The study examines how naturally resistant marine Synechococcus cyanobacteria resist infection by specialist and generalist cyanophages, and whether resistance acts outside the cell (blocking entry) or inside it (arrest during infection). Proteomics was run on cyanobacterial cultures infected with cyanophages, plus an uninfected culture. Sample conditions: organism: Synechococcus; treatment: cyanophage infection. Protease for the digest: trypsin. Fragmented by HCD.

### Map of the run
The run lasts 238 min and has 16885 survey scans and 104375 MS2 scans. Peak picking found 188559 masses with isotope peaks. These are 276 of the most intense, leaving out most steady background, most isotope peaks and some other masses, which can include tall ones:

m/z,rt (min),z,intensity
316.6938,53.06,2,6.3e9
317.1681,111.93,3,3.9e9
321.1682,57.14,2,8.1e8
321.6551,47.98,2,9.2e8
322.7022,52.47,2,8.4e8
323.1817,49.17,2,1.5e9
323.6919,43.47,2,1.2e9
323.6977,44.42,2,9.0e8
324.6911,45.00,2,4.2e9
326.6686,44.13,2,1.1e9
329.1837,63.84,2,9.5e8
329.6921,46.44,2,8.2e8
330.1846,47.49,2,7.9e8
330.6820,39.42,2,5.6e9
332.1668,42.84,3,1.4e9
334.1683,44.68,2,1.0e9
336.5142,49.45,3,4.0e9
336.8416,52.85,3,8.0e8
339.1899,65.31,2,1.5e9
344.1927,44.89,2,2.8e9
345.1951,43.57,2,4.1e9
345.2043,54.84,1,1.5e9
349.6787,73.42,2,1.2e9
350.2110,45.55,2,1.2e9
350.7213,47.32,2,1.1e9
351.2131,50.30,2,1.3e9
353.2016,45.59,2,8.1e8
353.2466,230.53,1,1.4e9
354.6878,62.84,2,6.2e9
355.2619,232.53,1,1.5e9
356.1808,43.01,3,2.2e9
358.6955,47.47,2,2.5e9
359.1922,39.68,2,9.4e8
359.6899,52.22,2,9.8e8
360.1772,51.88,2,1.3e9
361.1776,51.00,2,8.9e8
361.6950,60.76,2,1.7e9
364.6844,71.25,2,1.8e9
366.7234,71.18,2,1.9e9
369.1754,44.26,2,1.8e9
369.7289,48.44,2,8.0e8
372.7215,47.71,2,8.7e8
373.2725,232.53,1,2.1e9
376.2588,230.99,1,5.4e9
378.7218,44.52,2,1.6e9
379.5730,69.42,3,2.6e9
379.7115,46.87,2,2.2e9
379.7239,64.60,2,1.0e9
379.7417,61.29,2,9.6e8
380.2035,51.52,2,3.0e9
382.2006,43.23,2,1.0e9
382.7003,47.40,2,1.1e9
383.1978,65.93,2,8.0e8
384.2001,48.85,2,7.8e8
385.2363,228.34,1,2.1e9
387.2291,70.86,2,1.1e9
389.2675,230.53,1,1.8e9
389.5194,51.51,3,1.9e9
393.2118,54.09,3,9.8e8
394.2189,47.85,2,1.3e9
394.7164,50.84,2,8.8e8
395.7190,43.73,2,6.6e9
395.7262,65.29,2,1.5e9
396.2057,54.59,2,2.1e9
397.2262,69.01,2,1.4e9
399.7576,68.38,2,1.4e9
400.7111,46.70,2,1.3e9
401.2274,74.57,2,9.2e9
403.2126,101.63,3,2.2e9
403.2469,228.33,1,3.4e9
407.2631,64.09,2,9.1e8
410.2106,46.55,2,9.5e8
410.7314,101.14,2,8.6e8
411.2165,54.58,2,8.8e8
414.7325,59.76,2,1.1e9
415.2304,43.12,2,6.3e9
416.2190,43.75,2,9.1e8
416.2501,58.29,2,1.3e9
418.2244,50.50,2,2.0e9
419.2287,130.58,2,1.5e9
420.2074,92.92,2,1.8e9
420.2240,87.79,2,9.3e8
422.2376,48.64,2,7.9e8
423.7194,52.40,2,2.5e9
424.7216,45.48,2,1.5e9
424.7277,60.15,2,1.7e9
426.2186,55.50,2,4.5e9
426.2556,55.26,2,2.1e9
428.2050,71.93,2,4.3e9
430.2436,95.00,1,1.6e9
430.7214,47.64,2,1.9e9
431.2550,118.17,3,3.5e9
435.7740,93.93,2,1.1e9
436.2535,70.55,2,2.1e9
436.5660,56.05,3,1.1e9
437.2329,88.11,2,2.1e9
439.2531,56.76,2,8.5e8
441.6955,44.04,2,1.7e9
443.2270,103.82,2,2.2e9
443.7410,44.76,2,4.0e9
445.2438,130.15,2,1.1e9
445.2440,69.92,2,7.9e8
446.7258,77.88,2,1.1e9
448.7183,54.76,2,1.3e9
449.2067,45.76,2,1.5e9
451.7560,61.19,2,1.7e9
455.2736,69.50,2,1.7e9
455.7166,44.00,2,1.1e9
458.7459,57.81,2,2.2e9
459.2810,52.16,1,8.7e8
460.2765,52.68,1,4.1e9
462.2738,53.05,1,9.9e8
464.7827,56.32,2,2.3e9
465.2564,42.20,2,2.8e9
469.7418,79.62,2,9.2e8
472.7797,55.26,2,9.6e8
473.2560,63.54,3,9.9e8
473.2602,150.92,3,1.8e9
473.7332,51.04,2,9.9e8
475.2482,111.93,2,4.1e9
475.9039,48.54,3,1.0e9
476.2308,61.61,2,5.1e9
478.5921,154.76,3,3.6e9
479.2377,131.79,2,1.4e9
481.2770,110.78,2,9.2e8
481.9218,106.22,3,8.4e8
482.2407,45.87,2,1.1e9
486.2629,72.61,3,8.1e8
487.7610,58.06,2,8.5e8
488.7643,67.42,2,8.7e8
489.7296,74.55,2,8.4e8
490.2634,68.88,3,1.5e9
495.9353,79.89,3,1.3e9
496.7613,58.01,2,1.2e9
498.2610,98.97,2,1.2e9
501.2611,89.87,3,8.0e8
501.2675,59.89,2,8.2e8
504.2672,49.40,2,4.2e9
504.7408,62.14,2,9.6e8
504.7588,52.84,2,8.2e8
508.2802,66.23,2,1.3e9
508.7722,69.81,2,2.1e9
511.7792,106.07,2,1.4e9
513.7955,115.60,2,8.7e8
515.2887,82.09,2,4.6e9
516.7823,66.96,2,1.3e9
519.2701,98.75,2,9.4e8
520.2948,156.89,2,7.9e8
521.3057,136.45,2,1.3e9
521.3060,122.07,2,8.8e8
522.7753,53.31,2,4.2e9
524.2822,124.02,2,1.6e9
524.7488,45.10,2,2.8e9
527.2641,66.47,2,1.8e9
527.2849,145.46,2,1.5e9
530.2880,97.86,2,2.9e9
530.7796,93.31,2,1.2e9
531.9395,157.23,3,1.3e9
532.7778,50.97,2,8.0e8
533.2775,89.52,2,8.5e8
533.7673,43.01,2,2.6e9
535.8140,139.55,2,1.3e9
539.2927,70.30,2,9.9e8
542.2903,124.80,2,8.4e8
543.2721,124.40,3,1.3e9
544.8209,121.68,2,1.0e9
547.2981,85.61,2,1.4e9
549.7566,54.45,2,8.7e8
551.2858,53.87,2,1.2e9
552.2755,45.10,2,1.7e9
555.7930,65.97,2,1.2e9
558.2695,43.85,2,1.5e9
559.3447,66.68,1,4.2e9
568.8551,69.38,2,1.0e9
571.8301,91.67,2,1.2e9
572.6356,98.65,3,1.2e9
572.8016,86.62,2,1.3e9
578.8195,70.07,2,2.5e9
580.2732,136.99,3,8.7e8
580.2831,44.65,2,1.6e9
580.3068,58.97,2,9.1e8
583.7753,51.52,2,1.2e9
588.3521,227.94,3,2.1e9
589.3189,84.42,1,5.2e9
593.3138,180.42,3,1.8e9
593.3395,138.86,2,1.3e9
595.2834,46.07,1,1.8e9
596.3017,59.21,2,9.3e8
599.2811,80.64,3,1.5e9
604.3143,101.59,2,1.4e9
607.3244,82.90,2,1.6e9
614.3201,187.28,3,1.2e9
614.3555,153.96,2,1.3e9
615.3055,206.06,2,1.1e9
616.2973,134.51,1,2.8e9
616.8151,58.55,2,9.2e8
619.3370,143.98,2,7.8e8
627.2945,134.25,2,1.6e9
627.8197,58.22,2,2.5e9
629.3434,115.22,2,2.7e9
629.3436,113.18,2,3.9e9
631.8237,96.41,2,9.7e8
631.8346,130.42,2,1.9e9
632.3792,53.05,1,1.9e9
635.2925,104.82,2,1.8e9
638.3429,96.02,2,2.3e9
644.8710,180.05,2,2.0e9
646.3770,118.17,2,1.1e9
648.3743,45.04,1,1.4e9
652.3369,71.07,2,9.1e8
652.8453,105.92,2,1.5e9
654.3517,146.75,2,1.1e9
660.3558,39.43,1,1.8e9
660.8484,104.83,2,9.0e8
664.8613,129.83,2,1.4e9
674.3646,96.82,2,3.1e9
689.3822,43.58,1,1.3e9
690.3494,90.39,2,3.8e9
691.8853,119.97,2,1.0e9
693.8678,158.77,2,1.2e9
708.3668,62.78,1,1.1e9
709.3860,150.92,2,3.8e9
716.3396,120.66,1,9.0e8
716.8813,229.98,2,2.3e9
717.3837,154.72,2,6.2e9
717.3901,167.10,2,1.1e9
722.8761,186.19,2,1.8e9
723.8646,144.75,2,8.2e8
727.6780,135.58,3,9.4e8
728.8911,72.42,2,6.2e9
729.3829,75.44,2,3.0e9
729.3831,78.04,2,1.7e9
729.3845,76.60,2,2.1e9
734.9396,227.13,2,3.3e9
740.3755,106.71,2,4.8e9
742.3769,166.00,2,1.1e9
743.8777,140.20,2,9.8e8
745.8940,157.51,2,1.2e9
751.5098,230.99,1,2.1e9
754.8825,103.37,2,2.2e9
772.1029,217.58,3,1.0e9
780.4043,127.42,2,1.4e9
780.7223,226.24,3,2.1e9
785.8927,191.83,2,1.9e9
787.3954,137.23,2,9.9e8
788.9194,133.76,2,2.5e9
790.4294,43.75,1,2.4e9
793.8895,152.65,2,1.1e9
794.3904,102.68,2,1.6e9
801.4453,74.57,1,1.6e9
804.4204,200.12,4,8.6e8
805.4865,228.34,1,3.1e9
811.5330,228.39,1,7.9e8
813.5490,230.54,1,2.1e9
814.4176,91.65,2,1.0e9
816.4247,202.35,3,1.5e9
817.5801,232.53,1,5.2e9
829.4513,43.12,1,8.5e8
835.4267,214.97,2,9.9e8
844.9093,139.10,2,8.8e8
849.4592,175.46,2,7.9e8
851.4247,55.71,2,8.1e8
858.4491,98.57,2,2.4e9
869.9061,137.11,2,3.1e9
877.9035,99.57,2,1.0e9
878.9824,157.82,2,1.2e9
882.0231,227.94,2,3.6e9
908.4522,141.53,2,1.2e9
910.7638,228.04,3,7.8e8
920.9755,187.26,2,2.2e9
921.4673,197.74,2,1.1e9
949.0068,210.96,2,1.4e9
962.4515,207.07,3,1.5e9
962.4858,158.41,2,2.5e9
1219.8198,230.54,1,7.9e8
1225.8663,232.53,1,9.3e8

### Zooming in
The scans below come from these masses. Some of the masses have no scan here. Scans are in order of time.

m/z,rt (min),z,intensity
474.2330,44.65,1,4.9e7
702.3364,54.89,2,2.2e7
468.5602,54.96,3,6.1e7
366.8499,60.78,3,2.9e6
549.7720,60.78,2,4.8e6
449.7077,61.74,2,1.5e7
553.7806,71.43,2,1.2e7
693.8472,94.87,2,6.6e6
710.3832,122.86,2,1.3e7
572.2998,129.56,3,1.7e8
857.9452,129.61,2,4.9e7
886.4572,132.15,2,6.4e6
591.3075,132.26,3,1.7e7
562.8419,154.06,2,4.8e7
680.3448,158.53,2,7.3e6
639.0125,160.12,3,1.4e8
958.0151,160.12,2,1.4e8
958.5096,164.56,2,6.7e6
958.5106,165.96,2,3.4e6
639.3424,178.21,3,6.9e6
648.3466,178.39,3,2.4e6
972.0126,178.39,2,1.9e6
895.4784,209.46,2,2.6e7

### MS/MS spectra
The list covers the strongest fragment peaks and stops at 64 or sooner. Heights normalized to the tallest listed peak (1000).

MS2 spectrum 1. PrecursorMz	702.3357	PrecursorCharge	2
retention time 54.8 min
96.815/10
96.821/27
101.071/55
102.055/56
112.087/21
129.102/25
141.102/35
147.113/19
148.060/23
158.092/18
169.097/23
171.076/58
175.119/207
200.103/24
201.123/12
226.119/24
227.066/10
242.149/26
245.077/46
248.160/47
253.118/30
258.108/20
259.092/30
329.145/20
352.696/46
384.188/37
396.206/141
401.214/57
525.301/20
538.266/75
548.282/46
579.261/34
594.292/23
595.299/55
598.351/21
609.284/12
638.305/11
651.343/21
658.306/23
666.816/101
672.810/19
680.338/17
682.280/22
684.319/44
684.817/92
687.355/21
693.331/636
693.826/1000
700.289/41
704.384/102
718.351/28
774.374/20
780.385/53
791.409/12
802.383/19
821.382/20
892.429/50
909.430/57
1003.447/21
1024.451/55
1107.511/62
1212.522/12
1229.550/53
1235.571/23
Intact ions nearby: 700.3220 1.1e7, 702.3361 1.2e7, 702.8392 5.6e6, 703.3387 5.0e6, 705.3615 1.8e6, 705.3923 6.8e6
Best match: QAEQQDRFPER (0.99)
Labelled peaks:
101.07	a1
102.06	Imm-E
112.09	Imm-R-NH3
158.09	y1-NH3
175.12	y1
200.10	b2
258.11	int(EQ)
329.15	b3
352.70	y5²⁺
384.19	y3-NH3
401.21	y3
538.27	y8²⁺
548.28	y4
638.31	y10²⁺
682.28	b6-H2O
687.36	y5-NH3
693.33	p-H2O²⁺
693.83	p-NH3²⁺
700.29	b6
704.38	y5
802.38	y6-NH3
1212.52	b10-NH3
1229.55	b10

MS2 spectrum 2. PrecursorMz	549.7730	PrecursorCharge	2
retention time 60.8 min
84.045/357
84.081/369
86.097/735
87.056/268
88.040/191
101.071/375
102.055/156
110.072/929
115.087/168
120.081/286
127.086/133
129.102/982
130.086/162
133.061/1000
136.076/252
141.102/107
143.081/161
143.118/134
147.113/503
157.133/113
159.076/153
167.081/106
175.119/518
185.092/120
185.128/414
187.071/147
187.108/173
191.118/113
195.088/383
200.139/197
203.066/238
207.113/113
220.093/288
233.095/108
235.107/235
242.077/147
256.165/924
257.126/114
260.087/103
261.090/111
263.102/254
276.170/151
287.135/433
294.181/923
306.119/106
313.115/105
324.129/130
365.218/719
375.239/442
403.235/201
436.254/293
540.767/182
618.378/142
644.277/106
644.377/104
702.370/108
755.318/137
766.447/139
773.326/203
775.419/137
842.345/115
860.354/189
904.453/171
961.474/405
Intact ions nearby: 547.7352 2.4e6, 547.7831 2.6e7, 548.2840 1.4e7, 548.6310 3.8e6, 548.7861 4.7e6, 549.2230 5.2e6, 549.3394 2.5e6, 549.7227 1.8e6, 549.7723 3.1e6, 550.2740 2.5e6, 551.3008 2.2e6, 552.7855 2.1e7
Best match: HGEMAGVIER (0.99)
Labelled peaks:
84.05	Imm-E-H2O
86.10	Imm-L/I
102.06	Imm-E
110.07	Imm-H
175.12	y1
195.09	b2
287.14	y2-NH3
306.12	b3-H2O
324.13	b3
540.77	p-H2O²⁺
644.38	y6
775.42	y7
904.45	y8
961.47	y9

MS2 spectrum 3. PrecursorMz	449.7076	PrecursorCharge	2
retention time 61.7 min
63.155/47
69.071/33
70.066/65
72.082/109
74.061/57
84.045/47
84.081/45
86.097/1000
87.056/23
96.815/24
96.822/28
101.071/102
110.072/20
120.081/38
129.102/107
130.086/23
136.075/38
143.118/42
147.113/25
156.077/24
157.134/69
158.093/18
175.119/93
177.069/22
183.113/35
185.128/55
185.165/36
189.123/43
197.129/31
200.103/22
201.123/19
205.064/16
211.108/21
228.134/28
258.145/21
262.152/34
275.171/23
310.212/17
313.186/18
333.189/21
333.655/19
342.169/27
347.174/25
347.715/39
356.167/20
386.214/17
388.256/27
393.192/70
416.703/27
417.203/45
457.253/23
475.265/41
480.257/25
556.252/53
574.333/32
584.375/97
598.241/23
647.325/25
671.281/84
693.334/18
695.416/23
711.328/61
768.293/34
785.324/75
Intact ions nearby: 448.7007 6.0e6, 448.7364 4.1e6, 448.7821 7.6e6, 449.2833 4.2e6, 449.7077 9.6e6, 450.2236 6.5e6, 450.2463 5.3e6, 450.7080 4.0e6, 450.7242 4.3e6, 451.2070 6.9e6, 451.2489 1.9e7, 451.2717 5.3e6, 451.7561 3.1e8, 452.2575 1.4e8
Best match: INDYMSR (0.99)
Labelled peaks:
86.10	Imm-L/I
87.06	Imm-N
136.08	Imm-Y
158.09	y1-NH3
175.12	y1
211.11	b2-NH3
228.13	b2
262.15	y2
393.19	y3
556.25	y4
671.28	y5
768.29	y6-NH3
785.32	y6

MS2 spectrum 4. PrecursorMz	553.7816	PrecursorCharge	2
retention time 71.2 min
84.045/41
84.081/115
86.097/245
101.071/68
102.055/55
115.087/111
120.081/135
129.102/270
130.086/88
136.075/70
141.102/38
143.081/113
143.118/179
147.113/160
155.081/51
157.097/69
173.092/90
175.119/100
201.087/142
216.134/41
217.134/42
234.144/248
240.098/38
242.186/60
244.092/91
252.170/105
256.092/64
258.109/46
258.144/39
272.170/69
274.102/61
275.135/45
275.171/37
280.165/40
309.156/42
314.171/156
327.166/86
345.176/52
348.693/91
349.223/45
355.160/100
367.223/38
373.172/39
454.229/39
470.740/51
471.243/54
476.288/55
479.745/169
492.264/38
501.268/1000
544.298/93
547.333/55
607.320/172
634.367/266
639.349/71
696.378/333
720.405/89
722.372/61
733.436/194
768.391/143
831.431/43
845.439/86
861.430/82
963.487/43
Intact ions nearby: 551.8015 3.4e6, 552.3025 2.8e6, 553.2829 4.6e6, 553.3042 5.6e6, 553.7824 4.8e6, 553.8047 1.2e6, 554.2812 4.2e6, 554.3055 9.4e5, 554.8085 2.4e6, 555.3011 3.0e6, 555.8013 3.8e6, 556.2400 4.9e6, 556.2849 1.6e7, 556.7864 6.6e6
Best match: AADQLGFQQK with an M+1 precursor (0.90)
Labelled peaks:
84.05	Imm-Q-NH3
84.08	Imm-K-NH3
86.10	Imm-L/I
101.07	Imm-Q
115.09	a2
120.08	Imm-F
129.10	y1-H2O
130.09	y1-NH3
143.08	b2
147.11	y1
240.10	b3-H2O
258.11	b3
258.14	y2-NH3
275.17	y2
607.32	y5
720.41	y6
831.43	y7-NH3
963.49	y8

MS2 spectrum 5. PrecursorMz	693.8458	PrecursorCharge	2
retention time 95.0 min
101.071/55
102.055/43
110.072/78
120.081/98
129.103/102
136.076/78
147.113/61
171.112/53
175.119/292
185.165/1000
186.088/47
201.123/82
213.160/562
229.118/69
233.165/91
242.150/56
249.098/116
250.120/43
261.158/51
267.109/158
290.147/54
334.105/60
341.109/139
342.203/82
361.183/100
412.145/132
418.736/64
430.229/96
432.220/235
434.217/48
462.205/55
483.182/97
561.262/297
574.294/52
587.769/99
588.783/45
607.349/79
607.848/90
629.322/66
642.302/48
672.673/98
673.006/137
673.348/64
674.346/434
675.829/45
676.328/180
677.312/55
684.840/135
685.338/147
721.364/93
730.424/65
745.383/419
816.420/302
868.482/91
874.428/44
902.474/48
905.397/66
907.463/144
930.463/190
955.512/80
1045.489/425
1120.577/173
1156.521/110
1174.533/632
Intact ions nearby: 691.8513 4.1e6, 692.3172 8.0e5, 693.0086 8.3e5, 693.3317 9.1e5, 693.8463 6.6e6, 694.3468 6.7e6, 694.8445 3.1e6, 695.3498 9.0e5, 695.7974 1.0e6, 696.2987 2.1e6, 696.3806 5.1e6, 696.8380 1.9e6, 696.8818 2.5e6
Best match: LVEN[Deamidated]NAALEAADR (0.99)
Labelled peaks:
102.06	Imm-E
175.12	y1
185.17	a2
186.09	int(NA)
201.12	int(VE-CO)
213.16	b2
229.12	int(VE)
290.15	y2
342.20	b3
361.18	y3
432.22	y4
561.26	y5
587.77	y11²⁺
674.35	y6
684.84	p-H2O²⁺
685.34	p-NH3²⁺
745.38	y7
816.42	y8
930.46	y9
1045.49	y10
1156.52	y11-H2O
1174.53	y11

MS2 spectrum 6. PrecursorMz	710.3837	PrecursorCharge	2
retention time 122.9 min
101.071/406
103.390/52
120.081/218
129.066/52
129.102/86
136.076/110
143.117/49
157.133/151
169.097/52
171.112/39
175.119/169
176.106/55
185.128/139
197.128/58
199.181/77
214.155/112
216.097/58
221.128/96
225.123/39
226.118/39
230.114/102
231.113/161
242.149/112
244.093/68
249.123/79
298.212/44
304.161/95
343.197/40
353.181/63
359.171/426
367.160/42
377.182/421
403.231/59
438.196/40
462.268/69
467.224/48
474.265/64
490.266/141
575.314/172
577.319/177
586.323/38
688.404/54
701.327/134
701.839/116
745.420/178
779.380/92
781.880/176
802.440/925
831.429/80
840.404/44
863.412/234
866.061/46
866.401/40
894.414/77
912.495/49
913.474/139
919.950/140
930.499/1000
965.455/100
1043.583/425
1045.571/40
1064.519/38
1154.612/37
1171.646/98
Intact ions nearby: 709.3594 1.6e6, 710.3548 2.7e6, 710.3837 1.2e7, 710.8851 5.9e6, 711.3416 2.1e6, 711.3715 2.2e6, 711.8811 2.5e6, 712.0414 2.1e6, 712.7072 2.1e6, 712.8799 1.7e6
Best match: FTQIQGGLTAVER (0.99)
Labelled peaks:
101.07	Imm-Q
120.08	Imm-F
143.12	int(GL-CO)
171.11	int(GL)
175.12	y1
214.16	int(QI-CO)
221.13	a2
230.11	int(TQ)
231.11	b2-H2O
242.15	int(QI)
249.12	b2
304.16	y2
343.20	int(TQI)
359.17	b3-H2O
377.18	b3
403.23	y3
462.27	a4
474.27	y4
490.27	b4
575.31	y5
577.32	y11-H2O²⁺
586.32	y11²⁺
688.40	y6
745.42	y7
802.44	y8
912.50	y9-H2O
913.47	y9-NH3
930.50	y9
1043.58	y10
1154.61	y11-NH3
1171.65	y11

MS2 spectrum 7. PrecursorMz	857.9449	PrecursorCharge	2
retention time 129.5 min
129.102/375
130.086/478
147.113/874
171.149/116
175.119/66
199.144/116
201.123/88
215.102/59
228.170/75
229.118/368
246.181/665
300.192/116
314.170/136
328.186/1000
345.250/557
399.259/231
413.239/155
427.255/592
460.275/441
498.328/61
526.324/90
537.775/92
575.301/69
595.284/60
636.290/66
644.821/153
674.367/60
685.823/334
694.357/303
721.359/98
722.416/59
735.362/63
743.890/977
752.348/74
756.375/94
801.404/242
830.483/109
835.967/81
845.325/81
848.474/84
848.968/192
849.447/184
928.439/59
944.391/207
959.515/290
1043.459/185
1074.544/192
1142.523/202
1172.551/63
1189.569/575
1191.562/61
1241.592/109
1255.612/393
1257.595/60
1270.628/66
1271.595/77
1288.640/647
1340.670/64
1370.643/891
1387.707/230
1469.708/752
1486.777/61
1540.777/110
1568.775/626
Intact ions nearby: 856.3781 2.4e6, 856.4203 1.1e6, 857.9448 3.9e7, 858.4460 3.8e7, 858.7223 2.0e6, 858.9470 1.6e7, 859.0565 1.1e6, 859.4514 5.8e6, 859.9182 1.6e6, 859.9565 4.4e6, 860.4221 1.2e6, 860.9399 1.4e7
Best match: IDVVVDDERVDDVVK (0.99)
Labelled peaks:
129.10	y1-H2O
130.09	y1-NH3
147.11	y1
171.15	int(VV-CO)
199.14	int(VV)
201.12	a2
215.10	int(DV)
228.17	y2-H2O
229.12	b2
246.18	y2
300.19	a3
314.17	int(DVV)
328.19	b3
345.25	y3
399.26	a4
413.24	int(DVVV)
427.26	b4
460.28	y4
498.33	a5
526.32	b5
537.78	y9²⁺
575.30	y5
595.28	y10²⁺
644.82	y11²⁺
674.37	y6
685.82	b12²⁺
694.36	y12²⁺
735.36	b13²⁺
743.89	y13²⁺
756.38	b7
801.40	y14²⁺
830.48	y7
959.52	y8
1074.54	y9
1172.55	y10-NH3
1189.57	y10
1255.61	b11
1270.63	y11-H2O
1288.64	y11
1370.64	b12
1387.71	y12
1469.71	b13
1486.78	y13
1540.78	a14
1568.78	b14

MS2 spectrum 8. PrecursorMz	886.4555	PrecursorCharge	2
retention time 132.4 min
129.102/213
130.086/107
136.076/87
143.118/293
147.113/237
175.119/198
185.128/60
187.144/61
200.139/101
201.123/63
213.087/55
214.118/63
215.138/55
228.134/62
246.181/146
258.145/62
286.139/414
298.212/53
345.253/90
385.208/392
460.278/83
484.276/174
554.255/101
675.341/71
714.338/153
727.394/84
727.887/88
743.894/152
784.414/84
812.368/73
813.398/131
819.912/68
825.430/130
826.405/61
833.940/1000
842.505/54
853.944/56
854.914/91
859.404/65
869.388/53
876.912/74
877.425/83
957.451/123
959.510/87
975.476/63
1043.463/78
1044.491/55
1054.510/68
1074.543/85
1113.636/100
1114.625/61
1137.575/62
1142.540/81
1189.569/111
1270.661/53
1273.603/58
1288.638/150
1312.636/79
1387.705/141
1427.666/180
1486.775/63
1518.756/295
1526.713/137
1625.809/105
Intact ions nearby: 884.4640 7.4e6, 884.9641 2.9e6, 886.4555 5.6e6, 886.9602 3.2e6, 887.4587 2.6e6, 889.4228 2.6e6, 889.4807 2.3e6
Against scan 7, the neutral mass is about 57.02 Da heavier. Shared peaks include that scan's y4, y8, y9, y10, y11, y12, y13 and y13²⁺. Moved by the same mass: scan 7's b2 to 286.14, b3 to 385.21, b4 to 484.28, b7 to 813.40, b11 to 1312.64.
Best match: [Carbamidomethyl]-IDVVVDDERVDDVVK (0.70)
Labelled peaks:
129.10	y1-H2O
130.09	y1-NH3
143.12	a1
147.11	y1
246.18	y2
258.15	a2
286.14	b2
298.21	int(VVV)
345.25	y3
385.21	b3
460.28	y4
484.28	b4
714.34	b12²⁺
743.89	y13²⁺
813.40	b7
959.51	y8
1074.54	y9
1189.57	y10
1288.64	y11
1312.64	b11
1387.71	y12
1427.67	b12
1486.78	y13
1625.81	b14

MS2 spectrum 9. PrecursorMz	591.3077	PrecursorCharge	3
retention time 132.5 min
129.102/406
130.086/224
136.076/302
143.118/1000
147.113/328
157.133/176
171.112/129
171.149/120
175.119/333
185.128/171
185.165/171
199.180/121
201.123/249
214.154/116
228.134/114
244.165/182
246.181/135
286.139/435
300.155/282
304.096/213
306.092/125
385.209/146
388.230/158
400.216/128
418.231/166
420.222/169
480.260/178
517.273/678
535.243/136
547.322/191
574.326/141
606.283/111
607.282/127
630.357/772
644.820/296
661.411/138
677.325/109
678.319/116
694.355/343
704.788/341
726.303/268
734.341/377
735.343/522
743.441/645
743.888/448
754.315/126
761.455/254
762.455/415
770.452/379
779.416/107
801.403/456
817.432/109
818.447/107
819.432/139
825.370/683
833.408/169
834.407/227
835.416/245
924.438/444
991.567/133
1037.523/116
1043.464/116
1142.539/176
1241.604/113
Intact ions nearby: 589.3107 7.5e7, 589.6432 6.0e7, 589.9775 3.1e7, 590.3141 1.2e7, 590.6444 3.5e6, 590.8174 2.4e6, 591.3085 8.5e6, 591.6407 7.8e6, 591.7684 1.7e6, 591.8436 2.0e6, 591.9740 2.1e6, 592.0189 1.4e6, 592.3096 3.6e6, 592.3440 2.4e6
Against scan 7, the neutral mass is about 57.03 Da heavier. The peaks in common include scan 7's y1, y2, y11²⁺, y12²⁺, y13²⁺ and y14²⁺. Moved by the same mass: that scan's b2 to 286.14, b3 to 385.21.
Best match: [Carbamidomethyl]-IDVVVDDERVDDVVK (0.85)
Labelled peaks:
129.10	y1-H2O
130.09	y1-NH3
143.12	a1
147.11	y1
171.11	b1
246.18	y2
286.14	b2
385.21	b3
480.26	y8²⁺
644.82	y11²⁺
694.36	y12²⁺
743.89	y13²⁺
801.40	y14²⁺

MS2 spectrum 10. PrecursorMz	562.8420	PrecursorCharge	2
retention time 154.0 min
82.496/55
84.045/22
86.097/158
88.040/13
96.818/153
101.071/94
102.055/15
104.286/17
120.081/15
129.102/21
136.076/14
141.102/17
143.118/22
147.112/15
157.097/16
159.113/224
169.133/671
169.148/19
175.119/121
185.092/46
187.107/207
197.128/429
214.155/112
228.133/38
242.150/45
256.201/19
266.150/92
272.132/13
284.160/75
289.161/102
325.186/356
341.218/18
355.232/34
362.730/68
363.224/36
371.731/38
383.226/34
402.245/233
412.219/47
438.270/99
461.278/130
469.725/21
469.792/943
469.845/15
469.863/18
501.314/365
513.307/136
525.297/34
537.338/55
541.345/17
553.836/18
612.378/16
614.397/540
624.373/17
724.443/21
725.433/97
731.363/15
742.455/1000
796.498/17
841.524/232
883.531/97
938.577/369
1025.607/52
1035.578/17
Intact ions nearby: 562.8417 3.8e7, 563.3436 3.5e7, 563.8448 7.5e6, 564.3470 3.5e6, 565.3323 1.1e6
Best match: VSPVQLVLNR (0.99)
Labelled peaks:
84.05	Imm-Q-NH3
86.10	Imm-L/I
101.07	Imm-Q
157.10	int(SP-CO)
159.11	a2
169.13	int(PV-CO)
175.12	y1
185.09	int(SP)
187.11	b2
197.13	int(PV)
214.16	int(QL-CO)
228.13	int(VQ)
242.15	int(QL)
266.15	b3-H2O
272.13	y2-NH3
284.16	b3
289.16	y2
325.19	int(PVQ)
341.22	int(VQL)
355.23	a4
371.73	y6²⁺
383.23	b4
402.25	y3
412.22	int(SPVQ)
438.27	int(PVQL)
461.28	y8-NH3²⁺
469.79	y8²⁺
501.31	y4
513.31	y9²⁺
537.34	int(PVQLV)
553.84	p-H2O²⁺
614.40	y5
624.37	b6
725.43	y6-NH3
742.46	y6
841.52	y7
938.58	y8
1025.61	y9

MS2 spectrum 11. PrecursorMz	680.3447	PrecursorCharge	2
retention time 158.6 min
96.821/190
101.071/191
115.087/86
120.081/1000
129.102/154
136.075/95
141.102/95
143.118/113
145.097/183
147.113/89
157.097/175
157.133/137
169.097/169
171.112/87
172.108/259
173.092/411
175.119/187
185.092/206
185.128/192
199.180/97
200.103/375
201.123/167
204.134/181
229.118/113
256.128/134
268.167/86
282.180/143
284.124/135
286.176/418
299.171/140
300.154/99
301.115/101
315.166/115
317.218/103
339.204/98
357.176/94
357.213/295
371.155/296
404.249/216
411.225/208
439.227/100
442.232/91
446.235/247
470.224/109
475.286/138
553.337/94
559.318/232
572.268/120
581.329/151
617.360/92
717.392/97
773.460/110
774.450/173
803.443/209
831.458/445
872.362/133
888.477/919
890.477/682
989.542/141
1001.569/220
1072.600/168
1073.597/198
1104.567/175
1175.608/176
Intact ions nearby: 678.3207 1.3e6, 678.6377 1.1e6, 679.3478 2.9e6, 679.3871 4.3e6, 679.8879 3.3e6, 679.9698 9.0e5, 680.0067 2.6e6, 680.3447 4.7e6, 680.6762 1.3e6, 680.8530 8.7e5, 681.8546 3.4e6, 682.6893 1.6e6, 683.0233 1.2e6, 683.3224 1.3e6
Best match: SPADVSWTEVIR (0.90)
Labelled peaks:
157.10	a2
175.12	y1
185.09	b2
256.13	b3
284.12	int(PAD)
371.16	b4
442.23	a5
470.22	b5
617.36	y5
803.44	y6
890.48	y7
989.54	y8
1104.57	y9
1175.61	y10

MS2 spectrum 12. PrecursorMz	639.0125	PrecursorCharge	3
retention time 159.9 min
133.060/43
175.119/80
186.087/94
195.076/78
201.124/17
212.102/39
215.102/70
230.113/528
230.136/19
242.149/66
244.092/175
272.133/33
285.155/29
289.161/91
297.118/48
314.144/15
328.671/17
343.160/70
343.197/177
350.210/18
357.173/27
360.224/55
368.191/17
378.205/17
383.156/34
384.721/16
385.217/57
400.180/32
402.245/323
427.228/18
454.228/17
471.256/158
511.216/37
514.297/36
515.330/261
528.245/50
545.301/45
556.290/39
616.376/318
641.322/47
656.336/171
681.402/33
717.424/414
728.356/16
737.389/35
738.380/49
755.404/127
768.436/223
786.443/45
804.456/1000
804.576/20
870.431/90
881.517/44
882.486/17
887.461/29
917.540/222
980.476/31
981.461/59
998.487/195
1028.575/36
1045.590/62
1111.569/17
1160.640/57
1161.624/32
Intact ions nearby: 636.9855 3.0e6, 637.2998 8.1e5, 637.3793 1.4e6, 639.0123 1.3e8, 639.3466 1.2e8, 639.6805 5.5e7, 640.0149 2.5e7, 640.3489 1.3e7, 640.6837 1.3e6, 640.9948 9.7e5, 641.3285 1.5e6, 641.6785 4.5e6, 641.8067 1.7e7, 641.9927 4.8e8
Best match: TQLQGQVDQLSTTIINR (0.99)
Labelled peaks:
175.12	y1
186.09	int(QG)
201.12	int(LS)
212.10	b2-H2O
215.10	int(VD)
230.11	b2
242.15	int(QL)
244.09	int(DQ)
272.13	y2-NH3
285.16	int(GQV)
289.16	y2
314.14	int(QGQ)
343.16	int(QVD)
343.20	b3
350.21	y6-H2O²⁺
385.22	y3-NH3
400.18	int(GQVD)
402.25	y3
427.23	int(QLQG)
454.23	b4-NH3
471.26	b4
514.30	y9-H2O²⁺
515.33	y4
616.38	y5
656.34	b6
717.42	y6
737.39	b7-H2O
738.38	b7-NH3
755.40	b7
786.44	y7-H2O
804.46	y7
870.43	b8
917.54	y8
980.48	b9-H2O
981.46	b9-NH3
998.49	b9
1028.58	y9-NH3
1045.59	y9
1111.57	b10

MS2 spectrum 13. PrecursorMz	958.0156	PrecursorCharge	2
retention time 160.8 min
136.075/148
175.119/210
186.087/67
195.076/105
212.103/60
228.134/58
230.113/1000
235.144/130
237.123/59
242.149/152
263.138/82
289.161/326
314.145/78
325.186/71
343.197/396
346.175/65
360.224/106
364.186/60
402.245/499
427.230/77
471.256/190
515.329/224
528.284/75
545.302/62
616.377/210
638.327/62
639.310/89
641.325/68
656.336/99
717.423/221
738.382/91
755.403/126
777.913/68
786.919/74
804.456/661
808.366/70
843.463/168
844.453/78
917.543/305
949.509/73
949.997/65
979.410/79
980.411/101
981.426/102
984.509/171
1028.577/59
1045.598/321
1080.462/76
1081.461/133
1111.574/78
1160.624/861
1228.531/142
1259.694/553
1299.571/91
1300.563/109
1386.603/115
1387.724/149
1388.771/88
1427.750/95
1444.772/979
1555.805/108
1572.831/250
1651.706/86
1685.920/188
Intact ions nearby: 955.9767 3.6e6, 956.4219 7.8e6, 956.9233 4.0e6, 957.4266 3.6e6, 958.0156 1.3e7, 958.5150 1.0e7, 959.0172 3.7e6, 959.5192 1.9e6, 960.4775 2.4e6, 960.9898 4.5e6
Same neutral mass as scan 12, at another charge. Shared peaks include scan 12's y2, y3, y4, y5, y6, y7, y8 and y9.
Best match: TQLQGQVDQLSTTIINR (0.99)
Labelled peaks:
175.12	y1
186.09	int(QG)
212.10	b2-H2O
228.13	int(QV)
230.11	b2
242.15	int(QL)
289.16	y2
314.15	int(QGQ)
325.19	b3-H2O
343.20	b3
402.25	y3
427.23	int(QLQG)
471.26	b4
515.33	y4
616.38	y5
638.33	b6-H2O
639.31	b6-NH3
656.34	b6
717.42	y6
738.38	b7-NH3
755.40	b7
777.91	y14-H2O²⁺
786.92	y14²⁺
804.46	y7
843.46	y15²⁺
917.54	y8
949.51	p-NH3²⁺
1028.58	y9-NH3
1045.60	y9
1111.57	b10
1160.62	y10
1259.69	y11
1427.75	y13-NH3
1444.77	y13
1555.81	y14-NH3
1572.83	y14
1685.92	y15

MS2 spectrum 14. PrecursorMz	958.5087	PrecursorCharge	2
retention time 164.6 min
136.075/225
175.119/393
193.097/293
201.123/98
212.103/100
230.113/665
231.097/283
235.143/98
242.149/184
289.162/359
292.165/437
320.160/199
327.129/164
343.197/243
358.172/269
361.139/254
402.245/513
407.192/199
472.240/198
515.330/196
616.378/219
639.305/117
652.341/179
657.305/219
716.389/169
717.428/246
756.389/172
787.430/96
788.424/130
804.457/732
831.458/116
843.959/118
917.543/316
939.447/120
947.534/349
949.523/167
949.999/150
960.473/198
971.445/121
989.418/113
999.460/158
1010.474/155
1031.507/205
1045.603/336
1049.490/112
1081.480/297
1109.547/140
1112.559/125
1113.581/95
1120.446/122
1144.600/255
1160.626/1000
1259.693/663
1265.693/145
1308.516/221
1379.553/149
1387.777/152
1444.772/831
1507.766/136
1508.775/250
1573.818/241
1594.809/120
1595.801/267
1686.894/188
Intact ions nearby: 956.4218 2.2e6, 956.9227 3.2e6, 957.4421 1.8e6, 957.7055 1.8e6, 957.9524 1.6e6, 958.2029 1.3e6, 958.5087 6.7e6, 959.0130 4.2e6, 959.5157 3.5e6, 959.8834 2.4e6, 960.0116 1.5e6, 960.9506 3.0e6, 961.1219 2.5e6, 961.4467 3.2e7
Compared with scan 13, this peptide measures about 0.99 Da heavier. Shared peaks include that scan's y5, y6, y7, y8, y9, y10, y11 and y13. Shifted by that mass: scan 13's b4 to 472.24, b7 to 756.39, b10 to 1112.56, y14 to 1573.82, y15 to 1686.89.
Best match: TQLQ[Deamidated]GQVDQLSTTIINR (0.99)
Labelled peaks:
175.12	y1
201.12	int(LS)
212.10	b2-H2O
230.11	b2
242.15	int(QL)
289.16	y2
343.20	b3
402.25	y3
472.24	b4
515.33	y4
616.38	y5
639.31	b6-H2O
717.43	y6
756.39	b7
787.43	y7-NH3
804.46	y7
843.96	y15²⁺
917.54	y8
950.00	p-NH3²⁺
1045.60	y9
1112.56	b10
1160.63	y10
1259.69	y11
1444.77	y13
1573.82	y14
1686.89	y15

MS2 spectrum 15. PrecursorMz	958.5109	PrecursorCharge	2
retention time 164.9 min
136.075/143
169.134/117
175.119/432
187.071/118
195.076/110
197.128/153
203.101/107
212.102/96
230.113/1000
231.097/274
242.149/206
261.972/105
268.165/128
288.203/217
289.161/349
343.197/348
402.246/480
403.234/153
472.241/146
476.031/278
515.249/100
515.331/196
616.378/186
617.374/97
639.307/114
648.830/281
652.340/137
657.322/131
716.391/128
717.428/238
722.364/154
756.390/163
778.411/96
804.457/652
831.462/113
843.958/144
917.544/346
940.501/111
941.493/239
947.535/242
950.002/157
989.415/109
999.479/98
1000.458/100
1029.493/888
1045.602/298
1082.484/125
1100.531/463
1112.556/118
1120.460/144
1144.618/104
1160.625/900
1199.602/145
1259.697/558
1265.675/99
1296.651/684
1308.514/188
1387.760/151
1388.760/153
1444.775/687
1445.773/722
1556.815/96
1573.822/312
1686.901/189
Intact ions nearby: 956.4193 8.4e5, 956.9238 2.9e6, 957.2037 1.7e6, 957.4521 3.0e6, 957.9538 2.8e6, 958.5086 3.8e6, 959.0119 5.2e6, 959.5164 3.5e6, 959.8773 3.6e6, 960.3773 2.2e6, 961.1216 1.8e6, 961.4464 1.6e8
The same precursor as scan 14 and at about the same time. The peaks in common include scan 14's y8, y9, y10, y11, y13, y14, y15 and y15²⁺.
Best match: TQLQ[Deamidated]GQVDQLSTTIINR (0.95)
Labelled peaks:
175.12	y1
187.07	int(Q[Deamidated]G)
203.10	int(TT)
212.10	b2-H2O
230.11	b2
242.15	int(QL)
289.16	y2
343.20	b3
402.25	y3
472.24	b4
515.33	y4
616.38	y5
639.31	b6-H2O
657.32	b6
717.43	y6
756.39	b7
778.41	y14-H2O²⁺
804.46	y7
843.96	y15²⁺
917.54	y8
950.00	p-NH3²⁺
999.48	b9
1045.60	y9
1112.56	b10
1160.63	y10
1199.60	b11
1259.70	y11
1387.76	y12
1388.76	y12 isotope
1444.78	y13
1445.77	y13 isotope
1573.82	y14
1686.90	y15

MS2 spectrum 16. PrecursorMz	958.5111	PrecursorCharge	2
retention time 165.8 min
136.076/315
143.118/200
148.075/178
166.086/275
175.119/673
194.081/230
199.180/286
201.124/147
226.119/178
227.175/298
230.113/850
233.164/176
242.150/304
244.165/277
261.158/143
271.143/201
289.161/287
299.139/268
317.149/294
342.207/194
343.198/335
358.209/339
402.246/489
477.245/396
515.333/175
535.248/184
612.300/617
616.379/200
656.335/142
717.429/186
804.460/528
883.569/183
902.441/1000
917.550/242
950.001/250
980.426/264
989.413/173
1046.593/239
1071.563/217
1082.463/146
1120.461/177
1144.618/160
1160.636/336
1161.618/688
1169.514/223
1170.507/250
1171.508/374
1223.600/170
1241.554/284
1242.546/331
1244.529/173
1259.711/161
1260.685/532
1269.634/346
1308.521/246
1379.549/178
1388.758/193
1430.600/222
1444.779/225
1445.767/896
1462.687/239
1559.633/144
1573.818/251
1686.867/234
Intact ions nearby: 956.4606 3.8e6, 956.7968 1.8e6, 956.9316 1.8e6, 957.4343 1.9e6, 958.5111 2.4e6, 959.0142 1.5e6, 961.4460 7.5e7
Same precursor as scan 15. A modification may sit on another residue here, which would move the fragments between the two sites. The peaks in common include scan 15's y2, y3, y4, y5, y6, y7, y8 and y14.
Best match: TQLQGQVDQ[Deamidated]LSTTIINR (0.99)
Labelled peaks:
175.12	y1
230.11	b2
289.16	y2
343.20	b3
402.25	y3
515.33	y4
616.38	y5
656.34	b6
717.43	y6
804.46	y7
917.55	y8
950.00	p-NH3²⁺
1046.59	y9
1161.62	y10
1260.69	y11
1388.76	y12
1445.77	y13
1573.82	y14

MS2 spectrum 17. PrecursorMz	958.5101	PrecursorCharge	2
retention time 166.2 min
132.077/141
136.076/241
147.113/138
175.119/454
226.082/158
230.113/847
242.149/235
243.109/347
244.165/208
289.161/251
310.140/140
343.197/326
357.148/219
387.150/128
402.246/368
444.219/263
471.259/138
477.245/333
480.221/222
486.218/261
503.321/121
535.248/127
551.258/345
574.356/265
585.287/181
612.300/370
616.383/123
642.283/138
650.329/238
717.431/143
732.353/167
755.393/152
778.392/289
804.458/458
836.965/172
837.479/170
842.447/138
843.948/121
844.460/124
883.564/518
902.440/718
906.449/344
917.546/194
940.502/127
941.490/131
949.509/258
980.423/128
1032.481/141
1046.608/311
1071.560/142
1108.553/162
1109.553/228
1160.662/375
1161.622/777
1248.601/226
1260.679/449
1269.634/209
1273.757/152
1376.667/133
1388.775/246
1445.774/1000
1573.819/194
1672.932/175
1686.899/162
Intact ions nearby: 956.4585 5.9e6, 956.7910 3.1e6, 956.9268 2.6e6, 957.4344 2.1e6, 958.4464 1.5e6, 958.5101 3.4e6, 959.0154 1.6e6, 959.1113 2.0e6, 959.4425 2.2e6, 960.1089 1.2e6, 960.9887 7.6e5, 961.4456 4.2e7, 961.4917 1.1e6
Same precursor as scan 15. A modification may sit on another residue here, which would move the fragments between the two sites. Shared peaks include that scan's y3, y5, y6, y7, y8, y14, y15 and y15²⁺.
Best match: TQLQGQVDQ[Deamidated]LSTTIINR (0.95)
Labelled peaks:
175.12	y1
230.11	b2
289.16	y2
343.20	b3
402.25	y3
471.26	b4
616.38	y5
717.43	y6
755.39	b7
804.46	y7
843.95	y15²⁺
917.55	y8
949.51	p-H2O²⁺
1161.62	y10
1260.68	y11
1445.77	y13
1573.82	y14
1686.90	y15

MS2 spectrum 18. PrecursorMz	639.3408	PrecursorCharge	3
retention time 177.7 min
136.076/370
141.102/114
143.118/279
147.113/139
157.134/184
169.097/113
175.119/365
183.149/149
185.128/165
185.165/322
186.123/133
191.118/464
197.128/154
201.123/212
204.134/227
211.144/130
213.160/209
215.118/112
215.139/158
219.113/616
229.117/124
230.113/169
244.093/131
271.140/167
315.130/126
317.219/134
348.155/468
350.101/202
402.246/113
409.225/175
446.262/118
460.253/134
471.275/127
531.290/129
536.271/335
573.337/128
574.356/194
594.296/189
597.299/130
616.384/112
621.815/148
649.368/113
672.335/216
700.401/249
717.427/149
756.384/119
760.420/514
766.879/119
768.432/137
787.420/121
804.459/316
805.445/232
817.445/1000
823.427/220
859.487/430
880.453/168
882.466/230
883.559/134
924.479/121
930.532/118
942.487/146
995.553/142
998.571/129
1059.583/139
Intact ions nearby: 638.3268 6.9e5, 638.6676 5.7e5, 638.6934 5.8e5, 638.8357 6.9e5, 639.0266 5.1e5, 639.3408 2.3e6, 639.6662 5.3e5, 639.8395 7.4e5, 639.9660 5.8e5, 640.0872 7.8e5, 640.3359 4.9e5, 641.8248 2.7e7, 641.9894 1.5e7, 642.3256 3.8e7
Best match: TQLQGQ[Deamidated]VDQLSTTIINR (0.40) / TQLQ[Deamidated]GQVDQLSTTIINR (0.35) / TQLQGQVDQ[Deamidated]LSTTIINR (0.05)
Same sequence; the site is what is uncertain.
Labelled peaks, taking the likeliest candidate:
175.12	y1
230.11	b2
402.25	y3
616.38	y5
700.40	y6-NH3
717.43	y6
756.38	b7
787.42	y14²⁺
804.46	y7

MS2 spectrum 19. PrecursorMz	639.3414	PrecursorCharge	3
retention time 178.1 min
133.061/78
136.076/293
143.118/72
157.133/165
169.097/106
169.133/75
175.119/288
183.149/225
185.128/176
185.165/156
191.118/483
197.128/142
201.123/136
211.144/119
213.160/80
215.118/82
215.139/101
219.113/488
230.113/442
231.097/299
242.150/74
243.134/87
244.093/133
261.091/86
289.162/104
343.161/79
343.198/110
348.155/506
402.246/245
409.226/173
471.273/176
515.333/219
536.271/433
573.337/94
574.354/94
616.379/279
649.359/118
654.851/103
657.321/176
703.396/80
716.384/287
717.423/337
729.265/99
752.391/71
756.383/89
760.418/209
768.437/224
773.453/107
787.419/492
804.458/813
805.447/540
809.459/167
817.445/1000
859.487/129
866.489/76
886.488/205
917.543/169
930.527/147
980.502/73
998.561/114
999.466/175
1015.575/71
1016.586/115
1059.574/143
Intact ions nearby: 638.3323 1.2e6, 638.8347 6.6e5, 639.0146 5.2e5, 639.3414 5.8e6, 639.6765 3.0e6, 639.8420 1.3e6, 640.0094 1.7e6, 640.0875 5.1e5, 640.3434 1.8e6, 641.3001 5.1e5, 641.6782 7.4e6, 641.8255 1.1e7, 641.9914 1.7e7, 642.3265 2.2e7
Same neutral mass as scan 14, at another charge, but 14 min later. A modification may sit on another residue here, which would move the fragments between the two sites. Shared peaks include scan 14's y1, y2, y3, y4, y5, y6, y7 and y8.
Best match: TQLQGQ[Deamidated]VDQLSTTIINR (0.65) / TQLQ[Deamidated]GQVDQLSTTIINR (0.30)
Same sequence; the site is what is uncertain.
Labelled peaks, taking the likeliest candidate:
175.12	y1
230.11	b2
289.16	y2
343.16	int(VDQ)
343.20	b3
402.25	y3
515.33	y4
616.38	y5
657.32	b6
717.42	y6
756.38	b7
787.42	y14²⁺
804.46	y7
917.54	y8
999.47	b9

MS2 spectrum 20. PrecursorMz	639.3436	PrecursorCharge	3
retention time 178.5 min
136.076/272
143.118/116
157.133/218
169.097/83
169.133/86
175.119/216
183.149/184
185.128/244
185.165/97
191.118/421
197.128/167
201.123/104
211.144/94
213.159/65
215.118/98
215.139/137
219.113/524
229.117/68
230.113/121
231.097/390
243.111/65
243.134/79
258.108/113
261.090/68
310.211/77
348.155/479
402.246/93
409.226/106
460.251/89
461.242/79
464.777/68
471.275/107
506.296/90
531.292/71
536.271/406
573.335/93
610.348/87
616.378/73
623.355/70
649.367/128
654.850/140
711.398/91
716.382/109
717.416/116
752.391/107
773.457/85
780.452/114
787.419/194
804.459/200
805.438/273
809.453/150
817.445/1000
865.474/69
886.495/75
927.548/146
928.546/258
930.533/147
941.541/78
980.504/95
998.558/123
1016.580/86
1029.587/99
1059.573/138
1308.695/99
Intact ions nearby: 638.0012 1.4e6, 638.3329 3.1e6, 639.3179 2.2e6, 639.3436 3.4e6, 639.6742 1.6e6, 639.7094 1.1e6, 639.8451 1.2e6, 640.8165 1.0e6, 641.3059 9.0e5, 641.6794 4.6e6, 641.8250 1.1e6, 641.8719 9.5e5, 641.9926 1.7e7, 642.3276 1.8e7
Best match: TQLQGQVDQLSTTIINR with an M+1 precursor (0.25) / TQ[Deamidated]LQGQVDQLSTTIINR (0.15) / TQLQGQVDQ[Deamidated]LSTTIINR (0.10) / TQLQGQ[Deamidated]VDQLSTTIINR (0.10)
Labelled peaks, taking the likeliest candidate:
175.12	y1
230.11	b2
402.25	y3
616.38	y5
804.46	y7

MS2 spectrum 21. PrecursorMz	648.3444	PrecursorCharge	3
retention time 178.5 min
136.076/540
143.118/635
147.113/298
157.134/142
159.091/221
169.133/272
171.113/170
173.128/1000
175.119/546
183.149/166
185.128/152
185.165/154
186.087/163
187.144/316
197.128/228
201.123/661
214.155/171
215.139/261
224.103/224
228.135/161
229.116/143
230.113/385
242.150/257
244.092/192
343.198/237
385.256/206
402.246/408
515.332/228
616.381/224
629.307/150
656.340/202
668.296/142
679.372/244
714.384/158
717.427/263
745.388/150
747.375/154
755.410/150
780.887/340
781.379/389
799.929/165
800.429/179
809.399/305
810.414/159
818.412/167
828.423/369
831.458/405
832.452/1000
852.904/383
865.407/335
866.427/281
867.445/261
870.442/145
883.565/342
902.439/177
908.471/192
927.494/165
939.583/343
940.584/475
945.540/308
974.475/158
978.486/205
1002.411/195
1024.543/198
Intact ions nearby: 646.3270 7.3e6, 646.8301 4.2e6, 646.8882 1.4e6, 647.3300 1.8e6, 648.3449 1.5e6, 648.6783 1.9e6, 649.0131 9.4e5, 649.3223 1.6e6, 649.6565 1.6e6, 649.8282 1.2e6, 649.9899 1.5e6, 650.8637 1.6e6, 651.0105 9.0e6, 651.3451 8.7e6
Against scan 13, this peptide measures about 27.99 Da heavier. The peaks in common include that scan's b3, b6, b7, y1, y3, y4, y5 and y6. Moved by the same mass: that scan's y7 to 832.45, y8 to 945.54.
Best match: TQLQGQVDQLS[Formyl]TTIINR (0.90)
Labelled peaks:
175.12	y1
230.11	b2
343.20	b3
402.25	y3
515.33	y4
616.38	y5
656.34	b6
717.43	y6
755.41	b7
832.45	y7
870.44	b8
945.54	y8

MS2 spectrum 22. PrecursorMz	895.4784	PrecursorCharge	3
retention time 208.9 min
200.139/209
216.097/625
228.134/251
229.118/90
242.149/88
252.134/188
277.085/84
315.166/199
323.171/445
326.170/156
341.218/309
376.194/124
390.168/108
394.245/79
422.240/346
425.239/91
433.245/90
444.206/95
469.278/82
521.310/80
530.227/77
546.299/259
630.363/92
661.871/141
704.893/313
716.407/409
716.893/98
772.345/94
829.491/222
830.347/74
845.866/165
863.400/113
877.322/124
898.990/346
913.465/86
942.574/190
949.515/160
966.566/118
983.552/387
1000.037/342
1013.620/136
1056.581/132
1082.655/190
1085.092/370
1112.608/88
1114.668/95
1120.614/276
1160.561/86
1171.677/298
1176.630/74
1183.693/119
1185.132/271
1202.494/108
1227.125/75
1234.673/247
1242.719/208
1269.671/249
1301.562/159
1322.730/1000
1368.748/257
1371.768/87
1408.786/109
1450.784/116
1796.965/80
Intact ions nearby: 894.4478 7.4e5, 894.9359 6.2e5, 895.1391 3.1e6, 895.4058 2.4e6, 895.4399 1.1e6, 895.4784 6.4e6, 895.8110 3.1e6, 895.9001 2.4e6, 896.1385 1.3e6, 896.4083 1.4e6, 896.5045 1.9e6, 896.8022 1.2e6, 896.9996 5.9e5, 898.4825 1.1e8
Best match: SQVEAGITTPSEDGKTPLEQLLTIR with an M+1 precursor (0.90)
Labelled peaks:
216.10	b2
242.15	int(AGI)
315.17	b3
444.21	b4
898.99	y16²⁺
949.52	y17²⁺
1000.04	y18²⁺
1056.58	y19²⁺
1082.66	y9
1085.09	y20²⁺
1120.61	y21²⁺
1183.69	y10
1185.13	y22²⁺
1234.67	y23²⁺
1796.97	y16

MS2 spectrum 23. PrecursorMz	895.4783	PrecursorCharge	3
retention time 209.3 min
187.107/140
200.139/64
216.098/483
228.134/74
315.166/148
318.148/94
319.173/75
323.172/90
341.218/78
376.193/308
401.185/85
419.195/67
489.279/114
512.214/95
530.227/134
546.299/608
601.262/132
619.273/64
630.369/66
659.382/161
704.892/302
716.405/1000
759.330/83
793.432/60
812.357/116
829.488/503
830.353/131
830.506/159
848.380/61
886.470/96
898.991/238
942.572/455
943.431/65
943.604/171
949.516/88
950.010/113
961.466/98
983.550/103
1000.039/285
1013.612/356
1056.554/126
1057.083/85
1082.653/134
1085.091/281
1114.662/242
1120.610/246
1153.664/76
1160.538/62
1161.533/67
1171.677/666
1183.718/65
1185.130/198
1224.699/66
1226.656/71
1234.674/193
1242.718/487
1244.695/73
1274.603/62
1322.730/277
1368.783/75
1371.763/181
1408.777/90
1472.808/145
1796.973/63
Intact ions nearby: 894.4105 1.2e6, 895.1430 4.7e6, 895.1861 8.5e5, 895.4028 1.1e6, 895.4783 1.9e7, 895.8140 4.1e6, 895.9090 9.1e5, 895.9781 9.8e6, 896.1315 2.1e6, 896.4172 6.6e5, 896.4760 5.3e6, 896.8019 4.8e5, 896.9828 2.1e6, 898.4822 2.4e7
Best match: SQVEAGITTPSEDGKTPLEQLLTIR with an M+1 precursor (0.90)
Labelled peaks:
216.10	b2
315.17	b3
898.99	y16²⁺
949.52	y17²⁺
950.01	y17²⁺ isotope
1000.04	y18²⁺
1082.65	y9
1085.09	y20²⁺
1120.61	y21²⁺
1185.13	y22²⁺
1234.67	y23²⁺
1796.97	y16

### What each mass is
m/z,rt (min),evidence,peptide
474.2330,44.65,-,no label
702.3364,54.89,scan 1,QAEQQDRFPER
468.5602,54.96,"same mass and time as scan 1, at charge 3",QAEQQDRFPER
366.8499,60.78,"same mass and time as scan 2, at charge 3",HGEMAGVIER
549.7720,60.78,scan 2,HGEMAGVIER
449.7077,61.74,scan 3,INDYMSR
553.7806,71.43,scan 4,AADQLGFQQK with an M+1 precursor
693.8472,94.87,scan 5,LVEN[Deamidated]NAALEAADR
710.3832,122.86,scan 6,FTQIQGGLTAVER
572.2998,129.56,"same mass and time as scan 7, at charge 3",IDVVVDDERVDDVVK
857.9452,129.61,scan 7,IDVVVDDERVDDVVK
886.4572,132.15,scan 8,[Carbamidomethyl]-IDVVVDDERVDDVVK (uncertain)
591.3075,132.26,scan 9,[Carbamidomethyl]-IDVVVDDERVDDVVK
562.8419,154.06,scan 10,VSPVQLVLNR
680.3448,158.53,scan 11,SPADVSWTEVIR
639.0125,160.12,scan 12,TQLQGQVDQLSTTIINR
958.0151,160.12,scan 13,TQLQGQVDQLSTTIINR
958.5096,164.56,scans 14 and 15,TQLQ[Deamidated]GQVDQLSTTIINR
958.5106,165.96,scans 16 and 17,TQLQGQVDQ[Deamidated]LSTTIINR
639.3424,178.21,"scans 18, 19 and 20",TQLQGQ[Deamidated]VDQLSTTIINR (site uncertain)
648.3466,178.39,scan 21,TQLQGQVDQLS[Formyl]TTIINR
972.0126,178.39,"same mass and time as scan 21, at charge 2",TQLQGQVDQLS[Formyl]TTIINR
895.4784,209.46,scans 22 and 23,SQVEAGITTPSEDGKTPLEQLLTIR with an M+1 precursor